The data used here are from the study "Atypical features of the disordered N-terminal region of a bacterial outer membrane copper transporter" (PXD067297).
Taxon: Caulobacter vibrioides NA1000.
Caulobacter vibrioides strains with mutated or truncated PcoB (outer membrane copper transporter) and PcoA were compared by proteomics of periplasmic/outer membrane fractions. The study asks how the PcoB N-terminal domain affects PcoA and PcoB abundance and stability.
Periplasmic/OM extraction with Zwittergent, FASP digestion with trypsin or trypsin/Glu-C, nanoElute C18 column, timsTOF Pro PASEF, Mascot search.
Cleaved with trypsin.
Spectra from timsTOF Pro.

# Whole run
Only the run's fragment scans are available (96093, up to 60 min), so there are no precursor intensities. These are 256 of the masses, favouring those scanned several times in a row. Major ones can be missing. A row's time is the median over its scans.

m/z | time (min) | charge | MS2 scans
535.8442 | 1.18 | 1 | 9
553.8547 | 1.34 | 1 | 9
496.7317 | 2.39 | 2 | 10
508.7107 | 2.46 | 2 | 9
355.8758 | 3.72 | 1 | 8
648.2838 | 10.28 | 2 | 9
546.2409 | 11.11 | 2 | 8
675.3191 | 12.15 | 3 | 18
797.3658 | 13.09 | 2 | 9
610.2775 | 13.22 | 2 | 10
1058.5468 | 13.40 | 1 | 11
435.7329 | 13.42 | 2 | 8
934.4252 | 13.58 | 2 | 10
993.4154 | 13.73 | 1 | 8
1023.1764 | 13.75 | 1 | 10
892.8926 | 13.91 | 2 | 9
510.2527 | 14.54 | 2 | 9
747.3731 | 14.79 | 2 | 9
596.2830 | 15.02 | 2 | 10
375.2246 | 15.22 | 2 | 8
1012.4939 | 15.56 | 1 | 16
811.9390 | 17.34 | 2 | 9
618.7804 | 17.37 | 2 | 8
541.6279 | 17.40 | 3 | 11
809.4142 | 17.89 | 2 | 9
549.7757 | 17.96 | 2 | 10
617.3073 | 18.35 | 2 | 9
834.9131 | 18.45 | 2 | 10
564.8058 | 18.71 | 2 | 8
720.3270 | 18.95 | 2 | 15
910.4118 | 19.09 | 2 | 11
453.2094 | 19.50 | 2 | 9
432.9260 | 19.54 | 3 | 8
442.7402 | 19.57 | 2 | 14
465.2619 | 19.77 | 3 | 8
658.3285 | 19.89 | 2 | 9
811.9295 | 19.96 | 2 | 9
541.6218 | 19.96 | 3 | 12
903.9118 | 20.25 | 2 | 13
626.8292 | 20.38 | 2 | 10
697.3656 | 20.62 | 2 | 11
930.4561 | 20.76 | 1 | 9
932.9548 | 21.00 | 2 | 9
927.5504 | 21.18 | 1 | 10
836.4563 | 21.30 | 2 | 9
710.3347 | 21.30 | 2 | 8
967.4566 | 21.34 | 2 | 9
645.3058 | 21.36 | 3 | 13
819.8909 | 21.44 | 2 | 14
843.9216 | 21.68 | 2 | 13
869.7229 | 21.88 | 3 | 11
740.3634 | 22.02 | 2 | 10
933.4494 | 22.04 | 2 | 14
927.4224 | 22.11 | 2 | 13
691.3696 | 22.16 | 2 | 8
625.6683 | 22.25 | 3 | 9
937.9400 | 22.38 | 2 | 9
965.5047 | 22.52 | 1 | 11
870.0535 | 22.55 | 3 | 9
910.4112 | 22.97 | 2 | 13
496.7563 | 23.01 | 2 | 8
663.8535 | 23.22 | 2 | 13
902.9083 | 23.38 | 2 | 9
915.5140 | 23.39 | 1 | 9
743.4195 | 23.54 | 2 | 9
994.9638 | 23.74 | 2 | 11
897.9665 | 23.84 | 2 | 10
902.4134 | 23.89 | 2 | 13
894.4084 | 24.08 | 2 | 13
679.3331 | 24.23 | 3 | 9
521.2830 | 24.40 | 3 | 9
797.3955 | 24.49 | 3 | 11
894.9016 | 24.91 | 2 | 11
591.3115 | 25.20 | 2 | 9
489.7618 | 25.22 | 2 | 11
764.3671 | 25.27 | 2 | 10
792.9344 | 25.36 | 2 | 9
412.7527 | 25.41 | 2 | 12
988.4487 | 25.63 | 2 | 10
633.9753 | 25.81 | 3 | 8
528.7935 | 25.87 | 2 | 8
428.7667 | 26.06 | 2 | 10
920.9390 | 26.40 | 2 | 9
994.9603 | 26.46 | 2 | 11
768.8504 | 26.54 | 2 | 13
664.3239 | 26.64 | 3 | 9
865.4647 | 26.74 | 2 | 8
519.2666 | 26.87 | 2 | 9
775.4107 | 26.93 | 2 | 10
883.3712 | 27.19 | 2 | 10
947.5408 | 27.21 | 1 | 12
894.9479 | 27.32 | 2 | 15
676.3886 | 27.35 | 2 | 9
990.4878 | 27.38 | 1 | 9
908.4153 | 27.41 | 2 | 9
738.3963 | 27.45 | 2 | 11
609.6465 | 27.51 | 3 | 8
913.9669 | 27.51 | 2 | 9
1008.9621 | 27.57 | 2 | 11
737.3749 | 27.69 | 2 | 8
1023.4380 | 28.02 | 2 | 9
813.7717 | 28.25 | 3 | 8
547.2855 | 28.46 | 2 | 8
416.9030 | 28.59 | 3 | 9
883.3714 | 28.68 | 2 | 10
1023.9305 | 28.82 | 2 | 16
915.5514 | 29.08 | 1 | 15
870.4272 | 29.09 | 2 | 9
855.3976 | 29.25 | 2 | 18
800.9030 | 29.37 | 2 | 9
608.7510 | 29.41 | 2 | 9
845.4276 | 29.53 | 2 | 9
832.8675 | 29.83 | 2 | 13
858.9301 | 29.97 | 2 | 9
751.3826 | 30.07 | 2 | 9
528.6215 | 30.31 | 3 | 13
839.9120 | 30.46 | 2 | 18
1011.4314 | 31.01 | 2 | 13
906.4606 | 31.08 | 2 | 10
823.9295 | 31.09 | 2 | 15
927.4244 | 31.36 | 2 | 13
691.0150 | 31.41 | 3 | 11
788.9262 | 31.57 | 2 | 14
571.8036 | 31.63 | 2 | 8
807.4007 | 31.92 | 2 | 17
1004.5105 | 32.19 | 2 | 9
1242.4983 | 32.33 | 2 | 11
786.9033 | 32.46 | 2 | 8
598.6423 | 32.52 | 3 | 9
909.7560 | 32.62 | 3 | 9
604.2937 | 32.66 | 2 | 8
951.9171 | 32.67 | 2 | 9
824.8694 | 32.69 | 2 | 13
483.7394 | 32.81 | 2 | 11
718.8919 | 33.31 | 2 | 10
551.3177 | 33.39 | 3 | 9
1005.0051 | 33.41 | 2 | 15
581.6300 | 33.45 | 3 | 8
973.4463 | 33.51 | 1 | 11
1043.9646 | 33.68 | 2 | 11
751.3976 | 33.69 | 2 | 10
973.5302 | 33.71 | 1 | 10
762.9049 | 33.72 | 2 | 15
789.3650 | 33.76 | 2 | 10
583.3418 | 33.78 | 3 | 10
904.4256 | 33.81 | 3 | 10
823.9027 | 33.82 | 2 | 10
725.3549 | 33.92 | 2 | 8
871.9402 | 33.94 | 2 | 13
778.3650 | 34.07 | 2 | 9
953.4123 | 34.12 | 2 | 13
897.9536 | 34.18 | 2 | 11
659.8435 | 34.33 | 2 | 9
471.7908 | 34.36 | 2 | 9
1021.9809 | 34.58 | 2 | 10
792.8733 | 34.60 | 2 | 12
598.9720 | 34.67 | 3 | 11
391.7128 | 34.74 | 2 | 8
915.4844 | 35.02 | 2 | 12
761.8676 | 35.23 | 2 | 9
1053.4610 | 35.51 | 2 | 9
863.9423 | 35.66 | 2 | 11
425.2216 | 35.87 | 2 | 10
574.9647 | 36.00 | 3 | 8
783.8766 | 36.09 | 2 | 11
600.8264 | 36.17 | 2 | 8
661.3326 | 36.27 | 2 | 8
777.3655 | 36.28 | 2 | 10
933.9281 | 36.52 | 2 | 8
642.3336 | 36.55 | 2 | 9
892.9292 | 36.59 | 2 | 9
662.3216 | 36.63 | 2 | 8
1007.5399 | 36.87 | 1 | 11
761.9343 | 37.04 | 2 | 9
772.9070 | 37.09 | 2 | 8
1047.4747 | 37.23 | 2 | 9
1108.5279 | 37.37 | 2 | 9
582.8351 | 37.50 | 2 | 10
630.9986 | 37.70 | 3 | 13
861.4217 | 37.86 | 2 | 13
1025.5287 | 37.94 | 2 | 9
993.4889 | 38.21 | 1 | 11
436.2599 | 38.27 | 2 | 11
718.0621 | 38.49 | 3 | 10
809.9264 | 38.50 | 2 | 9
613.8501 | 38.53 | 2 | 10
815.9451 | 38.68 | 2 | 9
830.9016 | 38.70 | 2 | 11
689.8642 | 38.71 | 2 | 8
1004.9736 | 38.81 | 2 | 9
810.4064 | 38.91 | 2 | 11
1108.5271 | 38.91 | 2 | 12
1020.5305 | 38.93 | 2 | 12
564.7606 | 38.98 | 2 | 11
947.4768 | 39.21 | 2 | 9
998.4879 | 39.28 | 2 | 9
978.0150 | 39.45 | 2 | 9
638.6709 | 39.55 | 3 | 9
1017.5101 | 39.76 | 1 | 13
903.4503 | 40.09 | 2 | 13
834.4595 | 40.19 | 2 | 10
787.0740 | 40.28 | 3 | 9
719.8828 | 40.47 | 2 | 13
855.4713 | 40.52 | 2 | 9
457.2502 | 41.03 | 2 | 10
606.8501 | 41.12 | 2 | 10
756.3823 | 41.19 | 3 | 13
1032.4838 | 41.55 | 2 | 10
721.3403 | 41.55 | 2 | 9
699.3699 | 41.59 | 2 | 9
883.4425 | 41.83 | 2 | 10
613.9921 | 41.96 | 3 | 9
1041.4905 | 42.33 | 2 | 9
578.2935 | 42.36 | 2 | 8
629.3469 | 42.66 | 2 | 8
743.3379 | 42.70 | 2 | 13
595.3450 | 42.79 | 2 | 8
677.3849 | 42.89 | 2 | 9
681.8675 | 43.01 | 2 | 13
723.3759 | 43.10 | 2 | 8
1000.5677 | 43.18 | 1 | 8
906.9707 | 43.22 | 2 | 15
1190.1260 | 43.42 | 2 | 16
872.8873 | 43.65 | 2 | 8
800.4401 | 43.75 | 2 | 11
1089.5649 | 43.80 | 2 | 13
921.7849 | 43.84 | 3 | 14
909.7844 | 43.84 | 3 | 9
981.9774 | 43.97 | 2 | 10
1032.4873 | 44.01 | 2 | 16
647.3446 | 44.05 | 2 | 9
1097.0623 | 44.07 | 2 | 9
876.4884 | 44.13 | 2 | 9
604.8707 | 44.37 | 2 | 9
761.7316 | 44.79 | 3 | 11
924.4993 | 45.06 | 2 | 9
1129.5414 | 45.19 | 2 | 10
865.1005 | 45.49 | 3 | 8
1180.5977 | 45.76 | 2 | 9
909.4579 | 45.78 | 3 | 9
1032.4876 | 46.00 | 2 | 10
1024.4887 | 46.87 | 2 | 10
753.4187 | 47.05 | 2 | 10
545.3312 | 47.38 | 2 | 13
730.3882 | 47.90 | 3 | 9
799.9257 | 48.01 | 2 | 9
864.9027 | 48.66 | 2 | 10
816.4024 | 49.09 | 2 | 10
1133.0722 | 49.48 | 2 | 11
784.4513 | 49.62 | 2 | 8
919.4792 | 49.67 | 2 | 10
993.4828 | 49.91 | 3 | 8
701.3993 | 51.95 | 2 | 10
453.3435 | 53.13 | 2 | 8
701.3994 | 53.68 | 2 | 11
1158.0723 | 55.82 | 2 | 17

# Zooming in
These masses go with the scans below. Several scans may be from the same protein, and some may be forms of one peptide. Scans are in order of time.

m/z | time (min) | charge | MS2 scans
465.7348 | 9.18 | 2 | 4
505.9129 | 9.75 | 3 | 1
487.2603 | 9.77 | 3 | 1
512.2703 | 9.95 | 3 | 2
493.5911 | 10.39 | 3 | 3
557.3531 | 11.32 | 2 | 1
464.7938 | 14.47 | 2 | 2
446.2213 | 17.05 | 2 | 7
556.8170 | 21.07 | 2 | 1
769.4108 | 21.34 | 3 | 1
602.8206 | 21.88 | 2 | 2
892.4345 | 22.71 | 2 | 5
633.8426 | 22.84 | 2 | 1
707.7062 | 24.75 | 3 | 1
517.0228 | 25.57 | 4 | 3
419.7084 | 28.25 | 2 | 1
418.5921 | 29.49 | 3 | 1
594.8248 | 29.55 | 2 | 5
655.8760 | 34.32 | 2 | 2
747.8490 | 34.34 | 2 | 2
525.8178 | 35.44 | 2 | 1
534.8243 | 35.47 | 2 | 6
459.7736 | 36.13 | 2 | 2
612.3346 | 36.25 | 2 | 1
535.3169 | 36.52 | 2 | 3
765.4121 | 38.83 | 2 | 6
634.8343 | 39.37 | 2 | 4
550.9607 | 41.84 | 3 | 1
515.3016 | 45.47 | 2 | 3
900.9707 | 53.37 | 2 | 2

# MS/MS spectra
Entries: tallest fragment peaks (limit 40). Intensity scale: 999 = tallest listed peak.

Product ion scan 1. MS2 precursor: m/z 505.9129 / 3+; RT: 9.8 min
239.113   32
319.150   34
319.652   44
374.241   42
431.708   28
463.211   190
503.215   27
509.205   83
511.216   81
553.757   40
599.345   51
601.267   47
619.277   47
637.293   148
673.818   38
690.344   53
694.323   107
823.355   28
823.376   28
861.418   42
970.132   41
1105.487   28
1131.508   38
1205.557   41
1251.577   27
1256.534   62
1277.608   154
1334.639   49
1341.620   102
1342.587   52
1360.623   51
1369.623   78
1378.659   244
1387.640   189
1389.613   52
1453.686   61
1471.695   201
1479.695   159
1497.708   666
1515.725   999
Sequence: HTKPTQADPQGGIK plus a calcium ion in place of two protons (+37.947 Da), site not determined (prob. 90%)
Ion assignments: 1515.725 [parent], 1378.659 [y13], 1277.608 [y12], 1341.620 [a13], 1369.623 [b13], 1256.534 [b12], 599.345 [y6], 374.241 [y4], 1131.508 [y11-H2O], 239.113 [b2], 823.355 [y8]

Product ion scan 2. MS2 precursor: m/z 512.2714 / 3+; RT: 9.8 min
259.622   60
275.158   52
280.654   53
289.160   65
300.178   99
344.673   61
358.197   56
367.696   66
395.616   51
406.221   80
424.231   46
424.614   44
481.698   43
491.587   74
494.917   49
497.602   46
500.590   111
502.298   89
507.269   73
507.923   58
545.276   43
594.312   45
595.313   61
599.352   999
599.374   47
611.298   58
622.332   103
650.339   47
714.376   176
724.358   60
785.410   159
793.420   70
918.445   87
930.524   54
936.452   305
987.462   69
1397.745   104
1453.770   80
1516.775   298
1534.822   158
Sequence: HTK(cam)PTQADPQGGIK (prob. 40%); H(cam)TKPTQADPQGGIK (prob. 20%); (cam)-HTKPTQADPQGGIK (prob. 10%)
The peaks do not settle the modification site.
Ion assignments for the first candidate: 599.352 [y6], 936.452 [b8], 714.376 [y7], 785.410 [y8], 1397.745 [y13], 622.332 [b5], 300.178 [y6++], 502.298 [y5], 918.445 [b8-H2O], 406.221 [b3-H2O], 424.231 [b3]

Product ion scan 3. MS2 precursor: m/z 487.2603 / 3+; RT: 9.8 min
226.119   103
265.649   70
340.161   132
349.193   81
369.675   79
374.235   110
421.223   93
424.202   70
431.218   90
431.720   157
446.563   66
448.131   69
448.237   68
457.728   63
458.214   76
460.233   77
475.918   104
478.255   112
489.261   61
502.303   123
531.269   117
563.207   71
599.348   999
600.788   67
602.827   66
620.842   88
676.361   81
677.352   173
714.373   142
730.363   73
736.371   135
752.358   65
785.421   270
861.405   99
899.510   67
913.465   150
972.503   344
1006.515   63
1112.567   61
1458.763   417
Sequence: HTKPT(-h2o)QADPQGGIK (prob. 45%); HT(-h2o)KPTQADPQGGIK (prob. 40%)
The peaks do not settle the modification site.
Ion assignments for the first candidate: 599.348 [y6], 785.421 [y8], 913.465 [y9], 714.373 [y7], 340.161 [internal PQGG], 502.303 [y5], 374.235 [y4], 226.119 [internal PQ], 861.405 [b8], 431.218 [b8++], 349.193 [b3-H2O], 448.237 [y9-H2O++], 600.788 [b12++], 602.827 [y12-NH3++]

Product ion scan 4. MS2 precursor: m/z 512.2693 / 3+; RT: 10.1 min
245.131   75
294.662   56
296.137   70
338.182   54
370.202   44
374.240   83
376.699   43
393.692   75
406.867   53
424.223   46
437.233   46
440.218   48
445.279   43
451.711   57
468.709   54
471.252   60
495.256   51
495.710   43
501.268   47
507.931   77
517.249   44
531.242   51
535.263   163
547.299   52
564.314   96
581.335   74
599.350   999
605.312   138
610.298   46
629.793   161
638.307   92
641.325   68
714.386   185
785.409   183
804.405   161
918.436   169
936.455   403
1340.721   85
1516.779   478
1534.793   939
Sequence: H(cam)TKPTQADPQGGIK (prob. 75%); (cam)-HTKPTQADPQGGIK (prob. 15%)
The peaks do not settle the modification site.
Ion assignments for the first candidate: 599.350 [y6], 1534.793 [parent], 936.455 [b8], 714.386 [y7], 785.409 [y8], 918.436 [b8-H2O], 629.793 [b12-NH3++], 804.405 [b7-NH3], 605.312 [b5-NH3], 638.307 [b12++], 1340.721 [y13], 374.240 [y4], 296.137 [b2], 424.223 [b3], 517.249 [b9++]

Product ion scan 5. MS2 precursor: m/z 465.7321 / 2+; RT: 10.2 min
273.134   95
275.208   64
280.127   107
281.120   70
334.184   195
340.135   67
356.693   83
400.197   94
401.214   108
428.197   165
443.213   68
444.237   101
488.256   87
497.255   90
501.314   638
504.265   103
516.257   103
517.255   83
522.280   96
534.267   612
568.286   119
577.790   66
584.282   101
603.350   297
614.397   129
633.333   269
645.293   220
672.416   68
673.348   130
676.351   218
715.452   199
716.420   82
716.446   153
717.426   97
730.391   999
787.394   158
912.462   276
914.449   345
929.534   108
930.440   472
Sequence: EAPVHYSK (prob. 90%)
Ion assignments: 730.391 [y6], 534.267 [b5], 633.333 [y5], 401.214 [y7++], 280.127 [b3-H2O], 516.257 [b5-H2O], 584.282 [internal PVHYS], 400.197 [internal VHY], 356.693 [y6-H2O++]

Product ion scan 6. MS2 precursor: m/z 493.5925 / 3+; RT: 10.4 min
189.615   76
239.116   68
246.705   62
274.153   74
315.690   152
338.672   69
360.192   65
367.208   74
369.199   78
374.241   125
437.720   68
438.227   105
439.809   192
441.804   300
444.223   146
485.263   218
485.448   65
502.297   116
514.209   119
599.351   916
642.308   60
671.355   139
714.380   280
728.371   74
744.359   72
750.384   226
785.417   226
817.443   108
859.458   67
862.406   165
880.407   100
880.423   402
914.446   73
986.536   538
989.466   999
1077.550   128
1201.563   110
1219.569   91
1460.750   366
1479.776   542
Relative to scan 1, this peptide measures about 36.96 Da lighter. The peaks in common include scan 1's b2, y4 and y6. Shifted by that mass: that scan's b12 to 1219.569.
Sequence: HTKPTQ(deam)ADPQGGIK (prob. 98%)
Ion assignments: 599.351 [y6], 880.423 [b8], 714.380 [y7], 785.417 [y8], 862.406 [b8-H2O], 671.355 [y13++], 374.241 [y4], 502.297 [y5], 1201.563 [b12-H2O], 1219.569 [b12], 274.153 [b5-H2O++], 367.208 [b3], 914.446 [y9], 338.672 [b6-H2O++], 239.116 [b2]

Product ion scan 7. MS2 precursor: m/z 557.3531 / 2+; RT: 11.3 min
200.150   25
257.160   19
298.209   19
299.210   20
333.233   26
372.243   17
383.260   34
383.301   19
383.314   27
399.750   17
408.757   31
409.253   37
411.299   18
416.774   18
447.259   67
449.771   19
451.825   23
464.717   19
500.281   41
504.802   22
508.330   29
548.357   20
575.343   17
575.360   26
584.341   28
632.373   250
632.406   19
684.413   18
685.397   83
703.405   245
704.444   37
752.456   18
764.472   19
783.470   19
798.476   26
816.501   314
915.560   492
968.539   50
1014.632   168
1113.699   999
Sequence: VVVLAGKDKGK (prob. 99%)
Ion assignments: 1113.699 [parent], 915.560 [y9], 816.501 [y8], 632.373 [y6], 703.405 [y7], 1014.632 [y10], 685.397 [y7-H2O], 447.259 [y4], 408.757 [y8++], 798.476 [y8-H2O], 548.357 [parent-H2O++], 257.160 [internal AGK], 764.472 [b8-H2O], 298.209 [b3], 383.301 [a4], 449.771 [y9-NH3++], 411.299 [b4], 575.343 [y5], 399.750 [y8-H2O++]

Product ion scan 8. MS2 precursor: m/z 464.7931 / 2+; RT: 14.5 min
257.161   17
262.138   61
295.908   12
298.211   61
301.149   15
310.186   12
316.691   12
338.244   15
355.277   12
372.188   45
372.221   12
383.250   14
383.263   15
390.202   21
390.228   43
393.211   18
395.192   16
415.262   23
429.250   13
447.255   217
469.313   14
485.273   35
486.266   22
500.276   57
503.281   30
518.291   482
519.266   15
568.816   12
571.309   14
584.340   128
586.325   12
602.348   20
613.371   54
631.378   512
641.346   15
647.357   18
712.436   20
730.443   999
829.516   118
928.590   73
Compared with scan 7, the neutral mass is about 185.12 Da lighter. Shared peaks include scan 7's b3. Moved by the same mass: scan 7's y4 to 262.138 (y2 here), y5 to 390.228 (y3 here), y6 to 447.255 (y4 here), y7 to 518.291 (y5 here), y8 to 631.378 (y6 here).
Sequence: VVVLAGKDK (prob. 99%)
Ion assignments: 730.443 [y7], 631.378 [y6], 518.291 [y5], 447.255 [y4], 829.516 [y8], 262.138 [y2], 298.211 [b3], 500.276 [y5-H2O], 613.371 [y6-H2O], 372.188 [internal AGKD], 390.228 [y3], 415.262 [y8++], 712.436 [y7-H2O], 257.161 [internal AGK], 383.263 [internal VVLA], 301.149 [internal GKD], 429.250 [y4-H2O], 372.221 [y3-H2O]

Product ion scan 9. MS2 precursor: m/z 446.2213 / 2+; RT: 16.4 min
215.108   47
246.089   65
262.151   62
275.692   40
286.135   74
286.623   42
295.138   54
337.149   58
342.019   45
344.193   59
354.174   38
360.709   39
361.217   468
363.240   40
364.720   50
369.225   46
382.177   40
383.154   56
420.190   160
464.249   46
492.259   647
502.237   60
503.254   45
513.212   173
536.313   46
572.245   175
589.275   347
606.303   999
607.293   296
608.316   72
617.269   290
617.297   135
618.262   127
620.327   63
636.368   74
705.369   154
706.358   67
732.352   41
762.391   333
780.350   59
Sequence: EGVNMVSR (prob. 99%)
Ion assignments: 606.303 [y5], 492.259 [y4], 361.217 [y3], 589.275 [y5-NH3], 762.391 [y7], 513.212 [b5-H2O], 705.369 [y6], 286.135 [b3], 246.089 [internal NM], 262.151 [y2], 344.193 [y3-NH3], 383.154 [b4-NH3], 295.138 [y5-NH3++], 382.177 [b4-H2O]

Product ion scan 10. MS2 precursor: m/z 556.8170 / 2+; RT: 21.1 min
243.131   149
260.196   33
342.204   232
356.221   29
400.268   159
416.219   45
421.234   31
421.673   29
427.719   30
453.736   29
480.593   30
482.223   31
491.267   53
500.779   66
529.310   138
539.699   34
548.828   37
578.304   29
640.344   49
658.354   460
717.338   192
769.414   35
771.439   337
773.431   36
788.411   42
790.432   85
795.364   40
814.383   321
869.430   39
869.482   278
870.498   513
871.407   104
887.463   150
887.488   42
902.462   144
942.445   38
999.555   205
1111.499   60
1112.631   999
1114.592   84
Sequence: IEVLEEPKR (prob. 99%)
Ion assignments: 1112.631 [parent], 870.498 [y7], 658.354 [y5], 771.439 [y6], 342.204 [b3], 999.555 [y8], 400.268 [y3], 243.131 [b2], 529.310 [y4], 491.267 [y8-H2O++], 640.344 [y5-H2O]

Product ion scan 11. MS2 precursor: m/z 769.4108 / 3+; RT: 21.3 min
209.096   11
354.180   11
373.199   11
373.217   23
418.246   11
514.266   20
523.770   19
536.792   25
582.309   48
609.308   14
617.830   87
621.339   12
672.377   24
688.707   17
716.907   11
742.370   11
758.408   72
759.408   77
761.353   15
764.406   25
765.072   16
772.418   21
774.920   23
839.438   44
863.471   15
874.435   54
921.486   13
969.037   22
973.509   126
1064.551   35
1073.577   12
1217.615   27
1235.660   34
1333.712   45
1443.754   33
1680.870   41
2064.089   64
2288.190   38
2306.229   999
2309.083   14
Sequence: NKEAALHVSNVAVVDSNGKPTR (prob. 99%)
Ion assignments: 2306.229 [parent], 973.509 [y9], 617.830 [b12++], 759.408 [y7], 2064.089 [y20], 874.435 [y8], 582.309 [b11++], 1333.712 [b13], 1064.551 [b10], 1443.754 [y14], 1217.615 [b12-NH3], 536.792 [y10++], 764.406 [b7], 672.377 [y6], 373.217 [y3], 514.266 [b5], 523.770 [b10-H2O++], 863.471 [b8], 609.308 [b12-NH3++], 716.907 [b14++], 354.180 [b3-H2O], 742.370 [y7-NH3]

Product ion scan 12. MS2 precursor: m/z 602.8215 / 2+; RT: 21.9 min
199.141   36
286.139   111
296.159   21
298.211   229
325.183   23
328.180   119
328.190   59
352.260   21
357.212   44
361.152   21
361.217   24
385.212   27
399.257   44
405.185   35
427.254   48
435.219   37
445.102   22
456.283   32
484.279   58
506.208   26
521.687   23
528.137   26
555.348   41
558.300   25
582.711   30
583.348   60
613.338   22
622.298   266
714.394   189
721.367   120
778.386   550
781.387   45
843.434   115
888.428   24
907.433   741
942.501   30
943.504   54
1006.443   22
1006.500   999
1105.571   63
Sequence: VVVEGVNM(ox)VSR (prob. 99%)
Ion assignments: 1006.500 [y9], 907.433 [y8], 778.386 [y7], 622.298 [y5], 298.211 [b3], 714.394 [y7-CH4SO], 721.367 [y6], 843.434 [y8-CH4SO], 286.139 [internal VEG], 1105.571 [y10], 583.348 [b6], 484.279 [b5], 943.504 [b9], 427.254 [b4], 555.348 [a6], 199.141 [b2], 456.283 [a5], 942.501 [y9-CH4SO], 558.300 [y5-CH4SO], 361.217 [y3], 361.152 [internal VNM(ox)]

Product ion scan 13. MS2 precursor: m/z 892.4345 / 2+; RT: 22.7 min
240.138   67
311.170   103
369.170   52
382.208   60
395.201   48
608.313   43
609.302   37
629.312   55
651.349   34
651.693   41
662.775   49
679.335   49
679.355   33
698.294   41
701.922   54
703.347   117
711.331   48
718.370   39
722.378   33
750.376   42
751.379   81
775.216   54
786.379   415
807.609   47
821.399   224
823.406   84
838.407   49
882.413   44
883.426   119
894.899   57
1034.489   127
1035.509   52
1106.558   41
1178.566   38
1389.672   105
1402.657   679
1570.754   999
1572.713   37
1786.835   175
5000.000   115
Sequence: none found

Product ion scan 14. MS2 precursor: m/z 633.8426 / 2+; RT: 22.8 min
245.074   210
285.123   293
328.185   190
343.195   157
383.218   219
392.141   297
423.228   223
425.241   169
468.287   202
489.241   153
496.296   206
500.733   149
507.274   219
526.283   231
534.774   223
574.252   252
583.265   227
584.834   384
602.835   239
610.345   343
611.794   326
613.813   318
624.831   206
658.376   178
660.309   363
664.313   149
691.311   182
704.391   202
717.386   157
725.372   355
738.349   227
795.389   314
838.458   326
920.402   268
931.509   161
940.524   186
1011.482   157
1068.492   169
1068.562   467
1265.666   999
Sequence: VVETLDNLHAR (prob. 99%)
Ion assignments: 1068.562 [y9], 725.372 [y6], 610.345 [y5], 838.458 [y7], 534.774 [y9++], 383.218 [y3], 496.296 [y4], 624.831 [parent-H2O++], 328.185 [b3]

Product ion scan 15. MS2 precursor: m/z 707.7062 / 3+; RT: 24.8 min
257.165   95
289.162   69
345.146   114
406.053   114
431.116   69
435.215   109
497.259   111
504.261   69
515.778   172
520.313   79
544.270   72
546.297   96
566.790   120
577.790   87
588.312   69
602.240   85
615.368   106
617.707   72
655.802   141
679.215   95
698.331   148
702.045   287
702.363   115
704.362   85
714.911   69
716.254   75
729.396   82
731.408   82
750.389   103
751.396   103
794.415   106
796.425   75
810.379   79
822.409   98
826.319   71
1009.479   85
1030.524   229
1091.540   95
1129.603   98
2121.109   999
Sequence: EAALHVSNVAVVDSNGK(cam)PTR (prob. 35%)
Ion assignments: 2121.109 [parent], 1030.524 [y9], 615.368 [y5], 794.415 [a8], 822.409 [b8], 1129.603 [y10], 546.297 [b11++], 729.396 [y6], 504.261 [b5-H2O]

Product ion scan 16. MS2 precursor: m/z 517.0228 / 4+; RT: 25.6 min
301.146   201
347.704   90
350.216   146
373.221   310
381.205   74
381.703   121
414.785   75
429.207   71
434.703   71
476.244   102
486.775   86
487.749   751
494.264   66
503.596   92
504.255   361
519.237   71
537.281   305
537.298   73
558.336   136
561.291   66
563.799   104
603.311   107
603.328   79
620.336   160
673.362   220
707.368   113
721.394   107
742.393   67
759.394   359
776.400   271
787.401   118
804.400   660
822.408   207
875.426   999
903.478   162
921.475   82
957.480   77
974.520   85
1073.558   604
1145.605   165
Sequence: EAALHVSNVAVVDSN(deam)GKPTR (prob. 90%)
Ion assignments: 875.426 [y8], 487.749 [y9++], 804.400 [b8-H2O], 1073.558 [y10], 504.255 [b5-H2O], 373.221 [y3], 537.281 [y10++], 673.362 [y6], 822.408 [b8], 903.478 [b9-H2O], 350.216 [internal LHV], 558.336 [y5], 563.799 [y11-H2O++], 974.520 [b10-H2O], 921.475 [b9], 603.328 [b6-H2O], 537.298 [b11-H2O++], 429.207 [y8-H2O++], 742.393 [y7-H2O]

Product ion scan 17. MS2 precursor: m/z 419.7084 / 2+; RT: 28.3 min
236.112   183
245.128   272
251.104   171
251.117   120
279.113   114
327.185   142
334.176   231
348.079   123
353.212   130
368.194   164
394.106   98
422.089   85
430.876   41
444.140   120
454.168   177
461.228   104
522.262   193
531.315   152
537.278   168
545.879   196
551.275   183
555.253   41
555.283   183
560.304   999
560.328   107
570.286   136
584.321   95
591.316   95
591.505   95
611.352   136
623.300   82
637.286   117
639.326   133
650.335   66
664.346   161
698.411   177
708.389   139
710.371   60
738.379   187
Sequence: not identified

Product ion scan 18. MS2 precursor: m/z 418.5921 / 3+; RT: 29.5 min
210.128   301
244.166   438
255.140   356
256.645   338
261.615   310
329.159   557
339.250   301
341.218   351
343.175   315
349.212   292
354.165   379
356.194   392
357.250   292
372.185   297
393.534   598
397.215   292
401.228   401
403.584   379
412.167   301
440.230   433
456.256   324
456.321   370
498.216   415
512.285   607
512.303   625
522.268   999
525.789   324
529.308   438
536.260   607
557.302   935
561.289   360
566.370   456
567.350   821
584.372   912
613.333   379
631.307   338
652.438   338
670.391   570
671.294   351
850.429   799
Sequence: GKQGSVLQVLPK (prob. 90%)
Ion assignments: 557.302 [b6], 584.372 [y5], 567.350 [y5-NH3], 670.391 [b7], 244.166 [y2], 529.308 [a6], 440.230 [b5-H2O], 456.321 [y4], 341.218 [internal VLQ], 357.250 [y3]

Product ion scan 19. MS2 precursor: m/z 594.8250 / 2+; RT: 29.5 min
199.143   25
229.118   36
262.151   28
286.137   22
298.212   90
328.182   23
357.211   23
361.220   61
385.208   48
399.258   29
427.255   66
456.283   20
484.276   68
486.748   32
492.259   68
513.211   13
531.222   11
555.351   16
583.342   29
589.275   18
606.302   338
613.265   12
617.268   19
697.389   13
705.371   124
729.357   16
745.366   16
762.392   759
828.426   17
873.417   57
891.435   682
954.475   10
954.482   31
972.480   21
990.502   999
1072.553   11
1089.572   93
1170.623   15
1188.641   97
Compared with scan 12, this peptide measures about 15.99 Da lighter. The peaks in common include scan 12's b2, b3, b4, b5, b6 and y3. Moved by the same mass: that scan's y5 to 606.302, y6 to 705.371, y7 to 762.392, y8 to 891.435, y9 to 990.502.
Sequence: VVVEGVNMVSR (prob. 99%)
Ion assignments: 990.502 [y9], 762.392 [y7], 891.435 [y8], 606.302 [y5], 705.371 [y6], 1188.641 [parent], 1089.572 [y10], 298.212 [b3], 492.259 [y4], 484.276 [b5], 427.255 [b4], 361.220 [y3], 873.417 [y8-H2O], 385.208 [internal VVEG], 229.118 [internal VE], 486.748 [y9-H2O++], 583.342 [b6], 399.258 [a4], 262.151 [y2], 199.143 [b2], 286.137 [internal VEG], 456.283 [a5], 589.275 [y5-NH3], 828.426 [b8], 555.351 [a6], 745.366 [y7-NH3], 697.389 [b7], 1072.553 [y10-NH3]

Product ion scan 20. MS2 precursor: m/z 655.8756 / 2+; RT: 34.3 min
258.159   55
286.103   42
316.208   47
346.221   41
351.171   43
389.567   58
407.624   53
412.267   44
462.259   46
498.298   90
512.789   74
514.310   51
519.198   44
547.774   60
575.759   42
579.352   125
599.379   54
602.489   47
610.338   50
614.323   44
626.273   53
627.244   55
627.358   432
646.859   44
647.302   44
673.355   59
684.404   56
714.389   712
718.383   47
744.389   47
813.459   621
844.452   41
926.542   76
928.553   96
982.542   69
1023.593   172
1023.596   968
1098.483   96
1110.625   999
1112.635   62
Sequence: TVSPIVSPANLGR (prob. 99%)
Ion assignments: 1110.625 [y11], 714.389 [y7], 813.459 [y8], 627.358 [y6], 1023.593 [y10], 579.352 [b6-H2O], 498.298 [b5], 926.542 [y9], 610.338 [y6-NH3]

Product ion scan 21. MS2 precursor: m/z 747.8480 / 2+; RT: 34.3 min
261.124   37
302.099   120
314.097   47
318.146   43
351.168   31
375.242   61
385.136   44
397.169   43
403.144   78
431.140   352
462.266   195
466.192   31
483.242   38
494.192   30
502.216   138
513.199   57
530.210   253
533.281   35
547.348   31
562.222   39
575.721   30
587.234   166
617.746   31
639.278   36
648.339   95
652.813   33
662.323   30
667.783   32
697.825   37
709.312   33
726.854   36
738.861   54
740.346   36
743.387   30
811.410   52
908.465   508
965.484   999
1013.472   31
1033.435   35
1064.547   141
Sequence: GDEEVGPYWSVTR (prob. 99%)
Ion assignments: 965.484 [y8], 908.465 [y7], 431.140 [b4], 530.210 [b5], 462.266 [y4], 587.234 [b6], 1064.547 [y9], 502.216 [a5], 302.099 [b3], 648.339 [y5], 403.144 [a4], 375.242 [y3], 811.410 [y6], 318.146 [internal GPY], 483.242 [y8++], 261.124 [internal PY], 1033.435 [b9], 652.813 [y11-H2O++]

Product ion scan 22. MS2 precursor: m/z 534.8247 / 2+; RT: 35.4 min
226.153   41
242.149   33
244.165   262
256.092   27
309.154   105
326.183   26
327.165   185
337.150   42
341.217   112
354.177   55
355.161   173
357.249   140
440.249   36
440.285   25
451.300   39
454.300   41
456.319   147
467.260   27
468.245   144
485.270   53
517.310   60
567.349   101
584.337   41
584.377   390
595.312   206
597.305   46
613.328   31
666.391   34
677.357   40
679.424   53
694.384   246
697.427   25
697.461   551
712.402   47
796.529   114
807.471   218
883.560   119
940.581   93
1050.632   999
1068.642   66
Relative to scan 18, this peptide measures about 185.12 Da lighter. Shared peaks include that scan's y2, y3, y4 and y5. Moved by the same mass: that scan's b7 to 485.270 (b5 here).
Sequence: QGSVLQVLPK (prob. 99%)
Ion assignments: 697.461 [y6], 584.377 [y5], 244.165 [y2], 694.384 [b7-H2O], 807.471 [b8-H2O], 595.312 [b6-H2O], 355.161 [b4-NH3], 456.319 [y4], 468.245 [b5-NH3], 357.249 [y3], 883.560 [y8], 796.529 [y7], 341.217 [internal VLQ], 567.349 [y5-NH3], 940.581 [y9], 1068.642 [parent], 354.177 [b4-H2O], 485.270 [b5], 712.402 [b7], 226.153 [y2-H2O], 454.300 [internal LQVL], 242.149 [internal LQ], 613.328 [b6], 256.092 [b3-NH3], 467.260 [b5-H2O], 440.285 [internal VLQV]

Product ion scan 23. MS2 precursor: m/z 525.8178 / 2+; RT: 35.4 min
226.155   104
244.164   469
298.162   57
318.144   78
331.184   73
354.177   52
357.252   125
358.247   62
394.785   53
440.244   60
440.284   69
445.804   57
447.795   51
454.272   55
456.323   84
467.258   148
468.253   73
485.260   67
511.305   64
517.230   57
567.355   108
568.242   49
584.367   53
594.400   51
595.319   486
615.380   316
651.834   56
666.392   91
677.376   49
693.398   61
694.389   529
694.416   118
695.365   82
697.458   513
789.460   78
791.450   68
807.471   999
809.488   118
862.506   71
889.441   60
Compared with scan 22, this peptide measures about 18.01 Da lighter. The peaks in common include that scan's y2, y3, y4, y5 and y6. Moved by the same mass: that scan's b5 to 467.258, b6 to 595.319, b7 to 694.389.
Sequence: QGS(-h2o)VLQVLPK (prob. 85%)
Ion assignments: 807.471 [b8], 694.389 [b7], 697.458 [y6], 595.319 [b6], 244.164 [y2], 467.258 [b5], 357.252 [y3], 567.355 [y5-NH3], 226.155 [y2-H2O], 666.392 [a7], 456.323 [y4], 789.460 [b8-H2O], 440.284 [internal VLQV], 584.367 [y5], 354.177 [b4]

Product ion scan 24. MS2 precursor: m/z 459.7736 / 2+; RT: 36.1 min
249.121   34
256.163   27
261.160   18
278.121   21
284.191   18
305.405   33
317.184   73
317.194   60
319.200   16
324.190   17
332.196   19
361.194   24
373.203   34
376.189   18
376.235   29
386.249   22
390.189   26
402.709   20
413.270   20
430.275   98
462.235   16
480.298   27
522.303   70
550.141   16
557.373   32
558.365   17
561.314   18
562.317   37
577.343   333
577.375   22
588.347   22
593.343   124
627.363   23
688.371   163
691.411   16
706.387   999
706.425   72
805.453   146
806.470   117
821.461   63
Sequence: LVEFLAAR (prob. 99%)
Ion assignments: 706.387 [y6], 577.343 [y5], 688.371 [y6-H2O], 805.453 [y7], 430.275 [y4], 317.194 [y3], 256.163 [internal LAA], 332.196 [internal FLA], 261.160 [internal FL], 324.190 [b3-H2O]

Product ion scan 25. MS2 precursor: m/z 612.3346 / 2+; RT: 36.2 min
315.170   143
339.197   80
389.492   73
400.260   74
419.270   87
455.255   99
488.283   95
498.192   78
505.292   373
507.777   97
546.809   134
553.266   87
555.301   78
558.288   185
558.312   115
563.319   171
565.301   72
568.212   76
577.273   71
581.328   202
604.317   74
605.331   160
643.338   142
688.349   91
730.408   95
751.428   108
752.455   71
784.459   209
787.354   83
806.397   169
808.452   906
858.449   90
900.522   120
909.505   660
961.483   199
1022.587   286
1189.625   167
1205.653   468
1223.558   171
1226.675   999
Sequence: NSLTGGLYALSK (prob. 99%)
Ion assignments: 808.452 [y8], 909.505 [y9], 1022.587 [y10], 581.328 [y5], 563.319 [y5-H2O], 806.397 [b8], 315.170 [b3], 643.338 [b7], 546.809 [y11-NH3++], 751.428 [y7], 455.255 [y9++], 339.197 [y6-NH3++], 400.260 [y4-H2O]

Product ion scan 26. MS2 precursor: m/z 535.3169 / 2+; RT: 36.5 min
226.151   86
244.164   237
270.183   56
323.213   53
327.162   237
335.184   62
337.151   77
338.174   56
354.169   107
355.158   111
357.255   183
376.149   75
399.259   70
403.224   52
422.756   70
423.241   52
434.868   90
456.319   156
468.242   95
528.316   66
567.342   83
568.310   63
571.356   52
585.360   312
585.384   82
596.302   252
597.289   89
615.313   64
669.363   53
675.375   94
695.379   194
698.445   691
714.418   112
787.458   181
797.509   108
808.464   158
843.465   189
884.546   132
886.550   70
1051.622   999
Against scan 22, this peptide measures about 0.98 Da heavier. Shared peaks include that scan's y2, y3 and y4. Moved by the same mass: scan 22's y5 to 585.360, y6 to 698.445, y7 to 797.509, y8 to 884.546.
Sequence: QGSVLQ(deam)VLPK (prob. 99%)
Ion assignments: 698.445 [y6], 585.360 [y5], 596.302 [b6-H2O], 244.164 [y2], 695.379 [b7-H2O], 357.255 [y3], 808.464 [b8-H2O], 456.319 [y4], 884.546 [y8], 355.158 [b4-NH3], 797.509 [y7], 468.242 [b5-NH3], 597.289 [b6-NH3], 399.259 [y7++]

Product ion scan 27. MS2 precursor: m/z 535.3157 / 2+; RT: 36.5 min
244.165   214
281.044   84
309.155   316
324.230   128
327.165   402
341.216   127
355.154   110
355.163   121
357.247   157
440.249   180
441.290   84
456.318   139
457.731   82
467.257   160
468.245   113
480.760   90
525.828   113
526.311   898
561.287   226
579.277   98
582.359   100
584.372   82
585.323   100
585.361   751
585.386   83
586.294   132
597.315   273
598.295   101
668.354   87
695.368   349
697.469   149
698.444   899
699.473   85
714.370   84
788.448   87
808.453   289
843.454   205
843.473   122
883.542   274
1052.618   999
The same precursor as scan 26 and at about the same time. Shared peaks include that scan's y2, y3, y4, y5 and y6.
Sequence: QGSVLQ(deam)VLPK (prob. 98%)
Ion assignments: 698.444 [y6], 526.311 [parent-H2O++], 585.361 [y5], 695.368 [b7-H2O], 808.453 [b8-H2O], 244.165 [y2], 467.257 [b5-H2O], 357.247 [y3], 456.318 [y4], 341.216 [y6-NH3++], 355.163 [b4-NH3], 468.245 [b5-NH3]

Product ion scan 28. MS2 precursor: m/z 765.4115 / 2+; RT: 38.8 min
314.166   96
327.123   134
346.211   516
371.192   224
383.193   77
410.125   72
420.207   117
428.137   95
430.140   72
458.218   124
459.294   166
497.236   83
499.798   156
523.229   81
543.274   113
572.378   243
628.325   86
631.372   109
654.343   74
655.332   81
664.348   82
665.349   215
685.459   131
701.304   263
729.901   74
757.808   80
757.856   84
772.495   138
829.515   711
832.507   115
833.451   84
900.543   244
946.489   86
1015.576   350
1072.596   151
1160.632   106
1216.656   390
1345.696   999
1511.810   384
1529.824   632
Sequence: ALEGSGDAGSLLLGAAK (prob. 99%)
Ion assignments: 1345.696 [y15], 829.515 [y9], 1529.824 [parent], 346.211 [y4], 1216.656 [y14], 1015.576 [y11], 701.304 [b8], 900.543 [y10], 572.378 [y6], 371.192 [b4], 459.294 [y5], 1072.596 [y12], 772.495 [y8], 685.459 [y7], 458.218 [b5], 314.166 [b3], 497.236 [b6-H2O], 664.348 [y15-H2O++], 729.901 [y16++]

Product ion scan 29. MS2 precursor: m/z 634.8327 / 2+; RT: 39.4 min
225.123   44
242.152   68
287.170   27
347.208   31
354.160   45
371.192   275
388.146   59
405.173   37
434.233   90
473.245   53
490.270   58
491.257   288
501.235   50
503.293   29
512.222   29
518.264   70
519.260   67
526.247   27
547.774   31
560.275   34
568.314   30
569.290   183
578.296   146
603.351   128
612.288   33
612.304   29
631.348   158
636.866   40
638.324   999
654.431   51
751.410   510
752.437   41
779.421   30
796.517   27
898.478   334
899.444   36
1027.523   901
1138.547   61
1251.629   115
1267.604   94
Sequence: LQEFIFGGTTR (prob. 99%)
Ion assignments: 638.324 [y6], 1027.523 [y9], 751.410 [y7], 898.478 [y8], 491.257 [y5], 371.192 [b3], 569.290 [y10-H2O++], 631.348 [b5], 578.296 [y10++], 603.351 [a5], 434.233 [y4], 518.264 [b4], 242.152 [b2], 1138.547 [y10-NH3], 490.270 [a4], 473.245 [y5-H2O], 501.235 [b4-NH3], 354.160 [b3-NH3], 225.123 [b2-NH3]

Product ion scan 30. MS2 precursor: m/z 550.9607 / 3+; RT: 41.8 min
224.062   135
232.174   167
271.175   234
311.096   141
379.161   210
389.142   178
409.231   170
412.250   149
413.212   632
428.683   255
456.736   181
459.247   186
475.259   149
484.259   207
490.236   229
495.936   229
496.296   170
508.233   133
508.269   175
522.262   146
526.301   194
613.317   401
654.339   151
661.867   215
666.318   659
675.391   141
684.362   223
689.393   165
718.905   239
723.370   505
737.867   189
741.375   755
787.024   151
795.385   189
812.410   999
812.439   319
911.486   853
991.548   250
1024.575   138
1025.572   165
Sequence: DVNANLLVAGAFGHPR (prob. 99%)
Ion assignments: 812.410 [y8], 911.486 [y9], 741.375 [y7], 413.212 [internal NANL], 723.370 [b7-NH3], 613.317 [y5], 718.905 [y14++], 684.362 [y6], 661.867 [y13++], 795.385 [y8-NH3], 409.231 [y3], 1025.572 [y10 iso1], 1024.575 [y10]

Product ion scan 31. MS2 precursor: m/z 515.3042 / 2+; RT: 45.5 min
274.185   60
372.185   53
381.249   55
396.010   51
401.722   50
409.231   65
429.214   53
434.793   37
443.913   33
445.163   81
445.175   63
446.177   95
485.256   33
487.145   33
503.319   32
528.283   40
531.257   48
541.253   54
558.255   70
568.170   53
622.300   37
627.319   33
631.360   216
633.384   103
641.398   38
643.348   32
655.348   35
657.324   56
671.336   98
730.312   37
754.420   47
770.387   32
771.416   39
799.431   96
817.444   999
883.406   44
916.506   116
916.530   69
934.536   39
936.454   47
Sequence: IVWEEILK (prob. 99%)
Ion assignments: 817.444 [y6], 631.360 [y5], 916.506 [y7], 799.431 [y6-H2O], 558.255 [internal WEEI], 409.231 [y6++], 657.324 [b5], 528.283 [b4]

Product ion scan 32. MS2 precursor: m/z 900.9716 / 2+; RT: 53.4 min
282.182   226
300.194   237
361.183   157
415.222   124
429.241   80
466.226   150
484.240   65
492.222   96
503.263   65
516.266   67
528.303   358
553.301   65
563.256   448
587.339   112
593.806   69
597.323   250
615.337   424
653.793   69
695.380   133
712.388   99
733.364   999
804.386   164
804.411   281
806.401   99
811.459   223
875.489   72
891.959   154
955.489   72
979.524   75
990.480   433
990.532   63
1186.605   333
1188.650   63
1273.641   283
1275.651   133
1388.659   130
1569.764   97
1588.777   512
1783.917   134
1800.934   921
Sequence: VISLDSPVWAGLAMEGR (prob. 99%)
Ion assignments: 733.364 [y7], 1800.934 [parent], 1588.777 [y15], 563.256 [y5], 990.480 [y9], 615.337 [b6], 528.303 [b5], 1186.605 [y11], 1273.641 [y12], 804.411 [y8], 597.323 [b6-H2O], 300.194 [b3], 282.182 [b3-H2O], 811.459 [b8], 361.183 [y3], 891.959 [parent-H2O++], 1388.659 [y13], 587.339 [a6], 712.388 [b7], 492.222 [y4], 979.524 [b9-H2O], 593.806 [y11++]

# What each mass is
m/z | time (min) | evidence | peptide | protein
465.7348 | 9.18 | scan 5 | EAPVHYSK | Cytochrome p450 (A0A0H3C2M5)
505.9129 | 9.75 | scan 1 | HTKPTQADPQGGIK plus a calcium ion in place of two protons (+37.947 Da), site not determined | rplX
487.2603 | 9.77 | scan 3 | HTKPT(-h2o)QADPQGGIK (site uncertain) | rplX
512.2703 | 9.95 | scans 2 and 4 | H(cam)TKPTQADPQGGIK (site uncertain) | rplX
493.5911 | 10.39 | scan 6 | HTKPTQ(deam)ADPQGGIK | rplX
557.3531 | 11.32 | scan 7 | VVVLAGKDKGK | rplX
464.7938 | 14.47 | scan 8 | VVVLAGKDK | rplX
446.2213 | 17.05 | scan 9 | EGVNMVSR | rplX
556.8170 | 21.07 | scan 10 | IEVLEEPKR | Cytochrome p450 (A0A0H3C2M5)
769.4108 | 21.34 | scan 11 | NKEAALHVSNVAVVDSNGKPTR | rplX
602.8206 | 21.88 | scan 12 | VVVEGVNM(ox)VSR | rplX
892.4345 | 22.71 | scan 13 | unassigned | -
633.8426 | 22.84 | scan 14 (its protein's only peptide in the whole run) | VVETLDNLHAR | Uncharacterized protein (A0A0H3CFR8) (rests on one peptide)
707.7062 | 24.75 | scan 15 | EAALHVSNVAVVDSNGK(cam)PTR (only a guess) | rplX, if the peptide is right
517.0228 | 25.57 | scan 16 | EAALHVSNVAVVDSN(deam)GKPTR | rplX
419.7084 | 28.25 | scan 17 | unassigned | -
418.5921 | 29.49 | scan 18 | GKQGSVLQVLPK | rplX
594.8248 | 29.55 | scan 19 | VVVEGVNMVSR | rplX
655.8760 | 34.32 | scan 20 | TVSPIVSPANLGR | Cytochrome p450 (A0A0H3C2M5)
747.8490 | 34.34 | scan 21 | GDEEVGPYWSVTR | Cytochrome p450 (A0A0H3C2M5)
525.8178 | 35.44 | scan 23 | QGS(-h2o)VLQVLPK | rplX
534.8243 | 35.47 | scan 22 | QGSVLQVLPK | rplX
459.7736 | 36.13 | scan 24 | LVEFLAAR | Universal stress protein family (A0A0H3C898)
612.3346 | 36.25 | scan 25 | NSLTGGLYALSK | Cytochrome p450 (A0A0H3C2M5)
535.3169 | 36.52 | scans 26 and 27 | QGSVLQ(deam)VLPK | rplX
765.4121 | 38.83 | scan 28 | ALEGSGDAGSLLLGAAK | Universal stress protein family (A0A0H3C898)
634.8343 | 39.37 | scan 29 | LQEFIFGGTTR | Universal stress protein family (A0A0H3C898)
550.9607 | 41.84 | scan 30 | DVNANLLVAGAFGHPR | Universal stress protein family (A0A0H3C898)
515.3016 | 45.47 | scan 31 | IVWEEILK | Cytochrome p450 (A0A0H3C2M5)
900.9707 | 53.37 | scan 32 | VISLDSPVWAGLAMEGR | Universal stress protein family (A0A0H3C898)

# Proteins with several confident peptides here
- Scans 1, 3, 4, 6, 7, 8, 9, 11, 12, 16, 18, 19, 22, 23, 26 and 27: 9 peptides of Large ribosomal subunit protein uL24 (rplX, B8H4E5). These scans cover residues 11-31 and 35-81 of its 104 residues. Scans 2 and 15 may belong here too.
- Scans 5, 10, 20, 21, 25 and 31: 6 peptides of Cytochrome p450 (CCNA_00061, A0A0H3C2M5). These scans cover residues 47-67, 118-130, 266-277, 382-389 and 394-402 of its 422 residues.
- Scans 24, 28, 29, 30 and 32: 5 peptides of Universal stress protein family (CCNA_01519, A0A0H3C898). These scans cover residues 91-107, 198-205 and 213-256 of its 270 residues.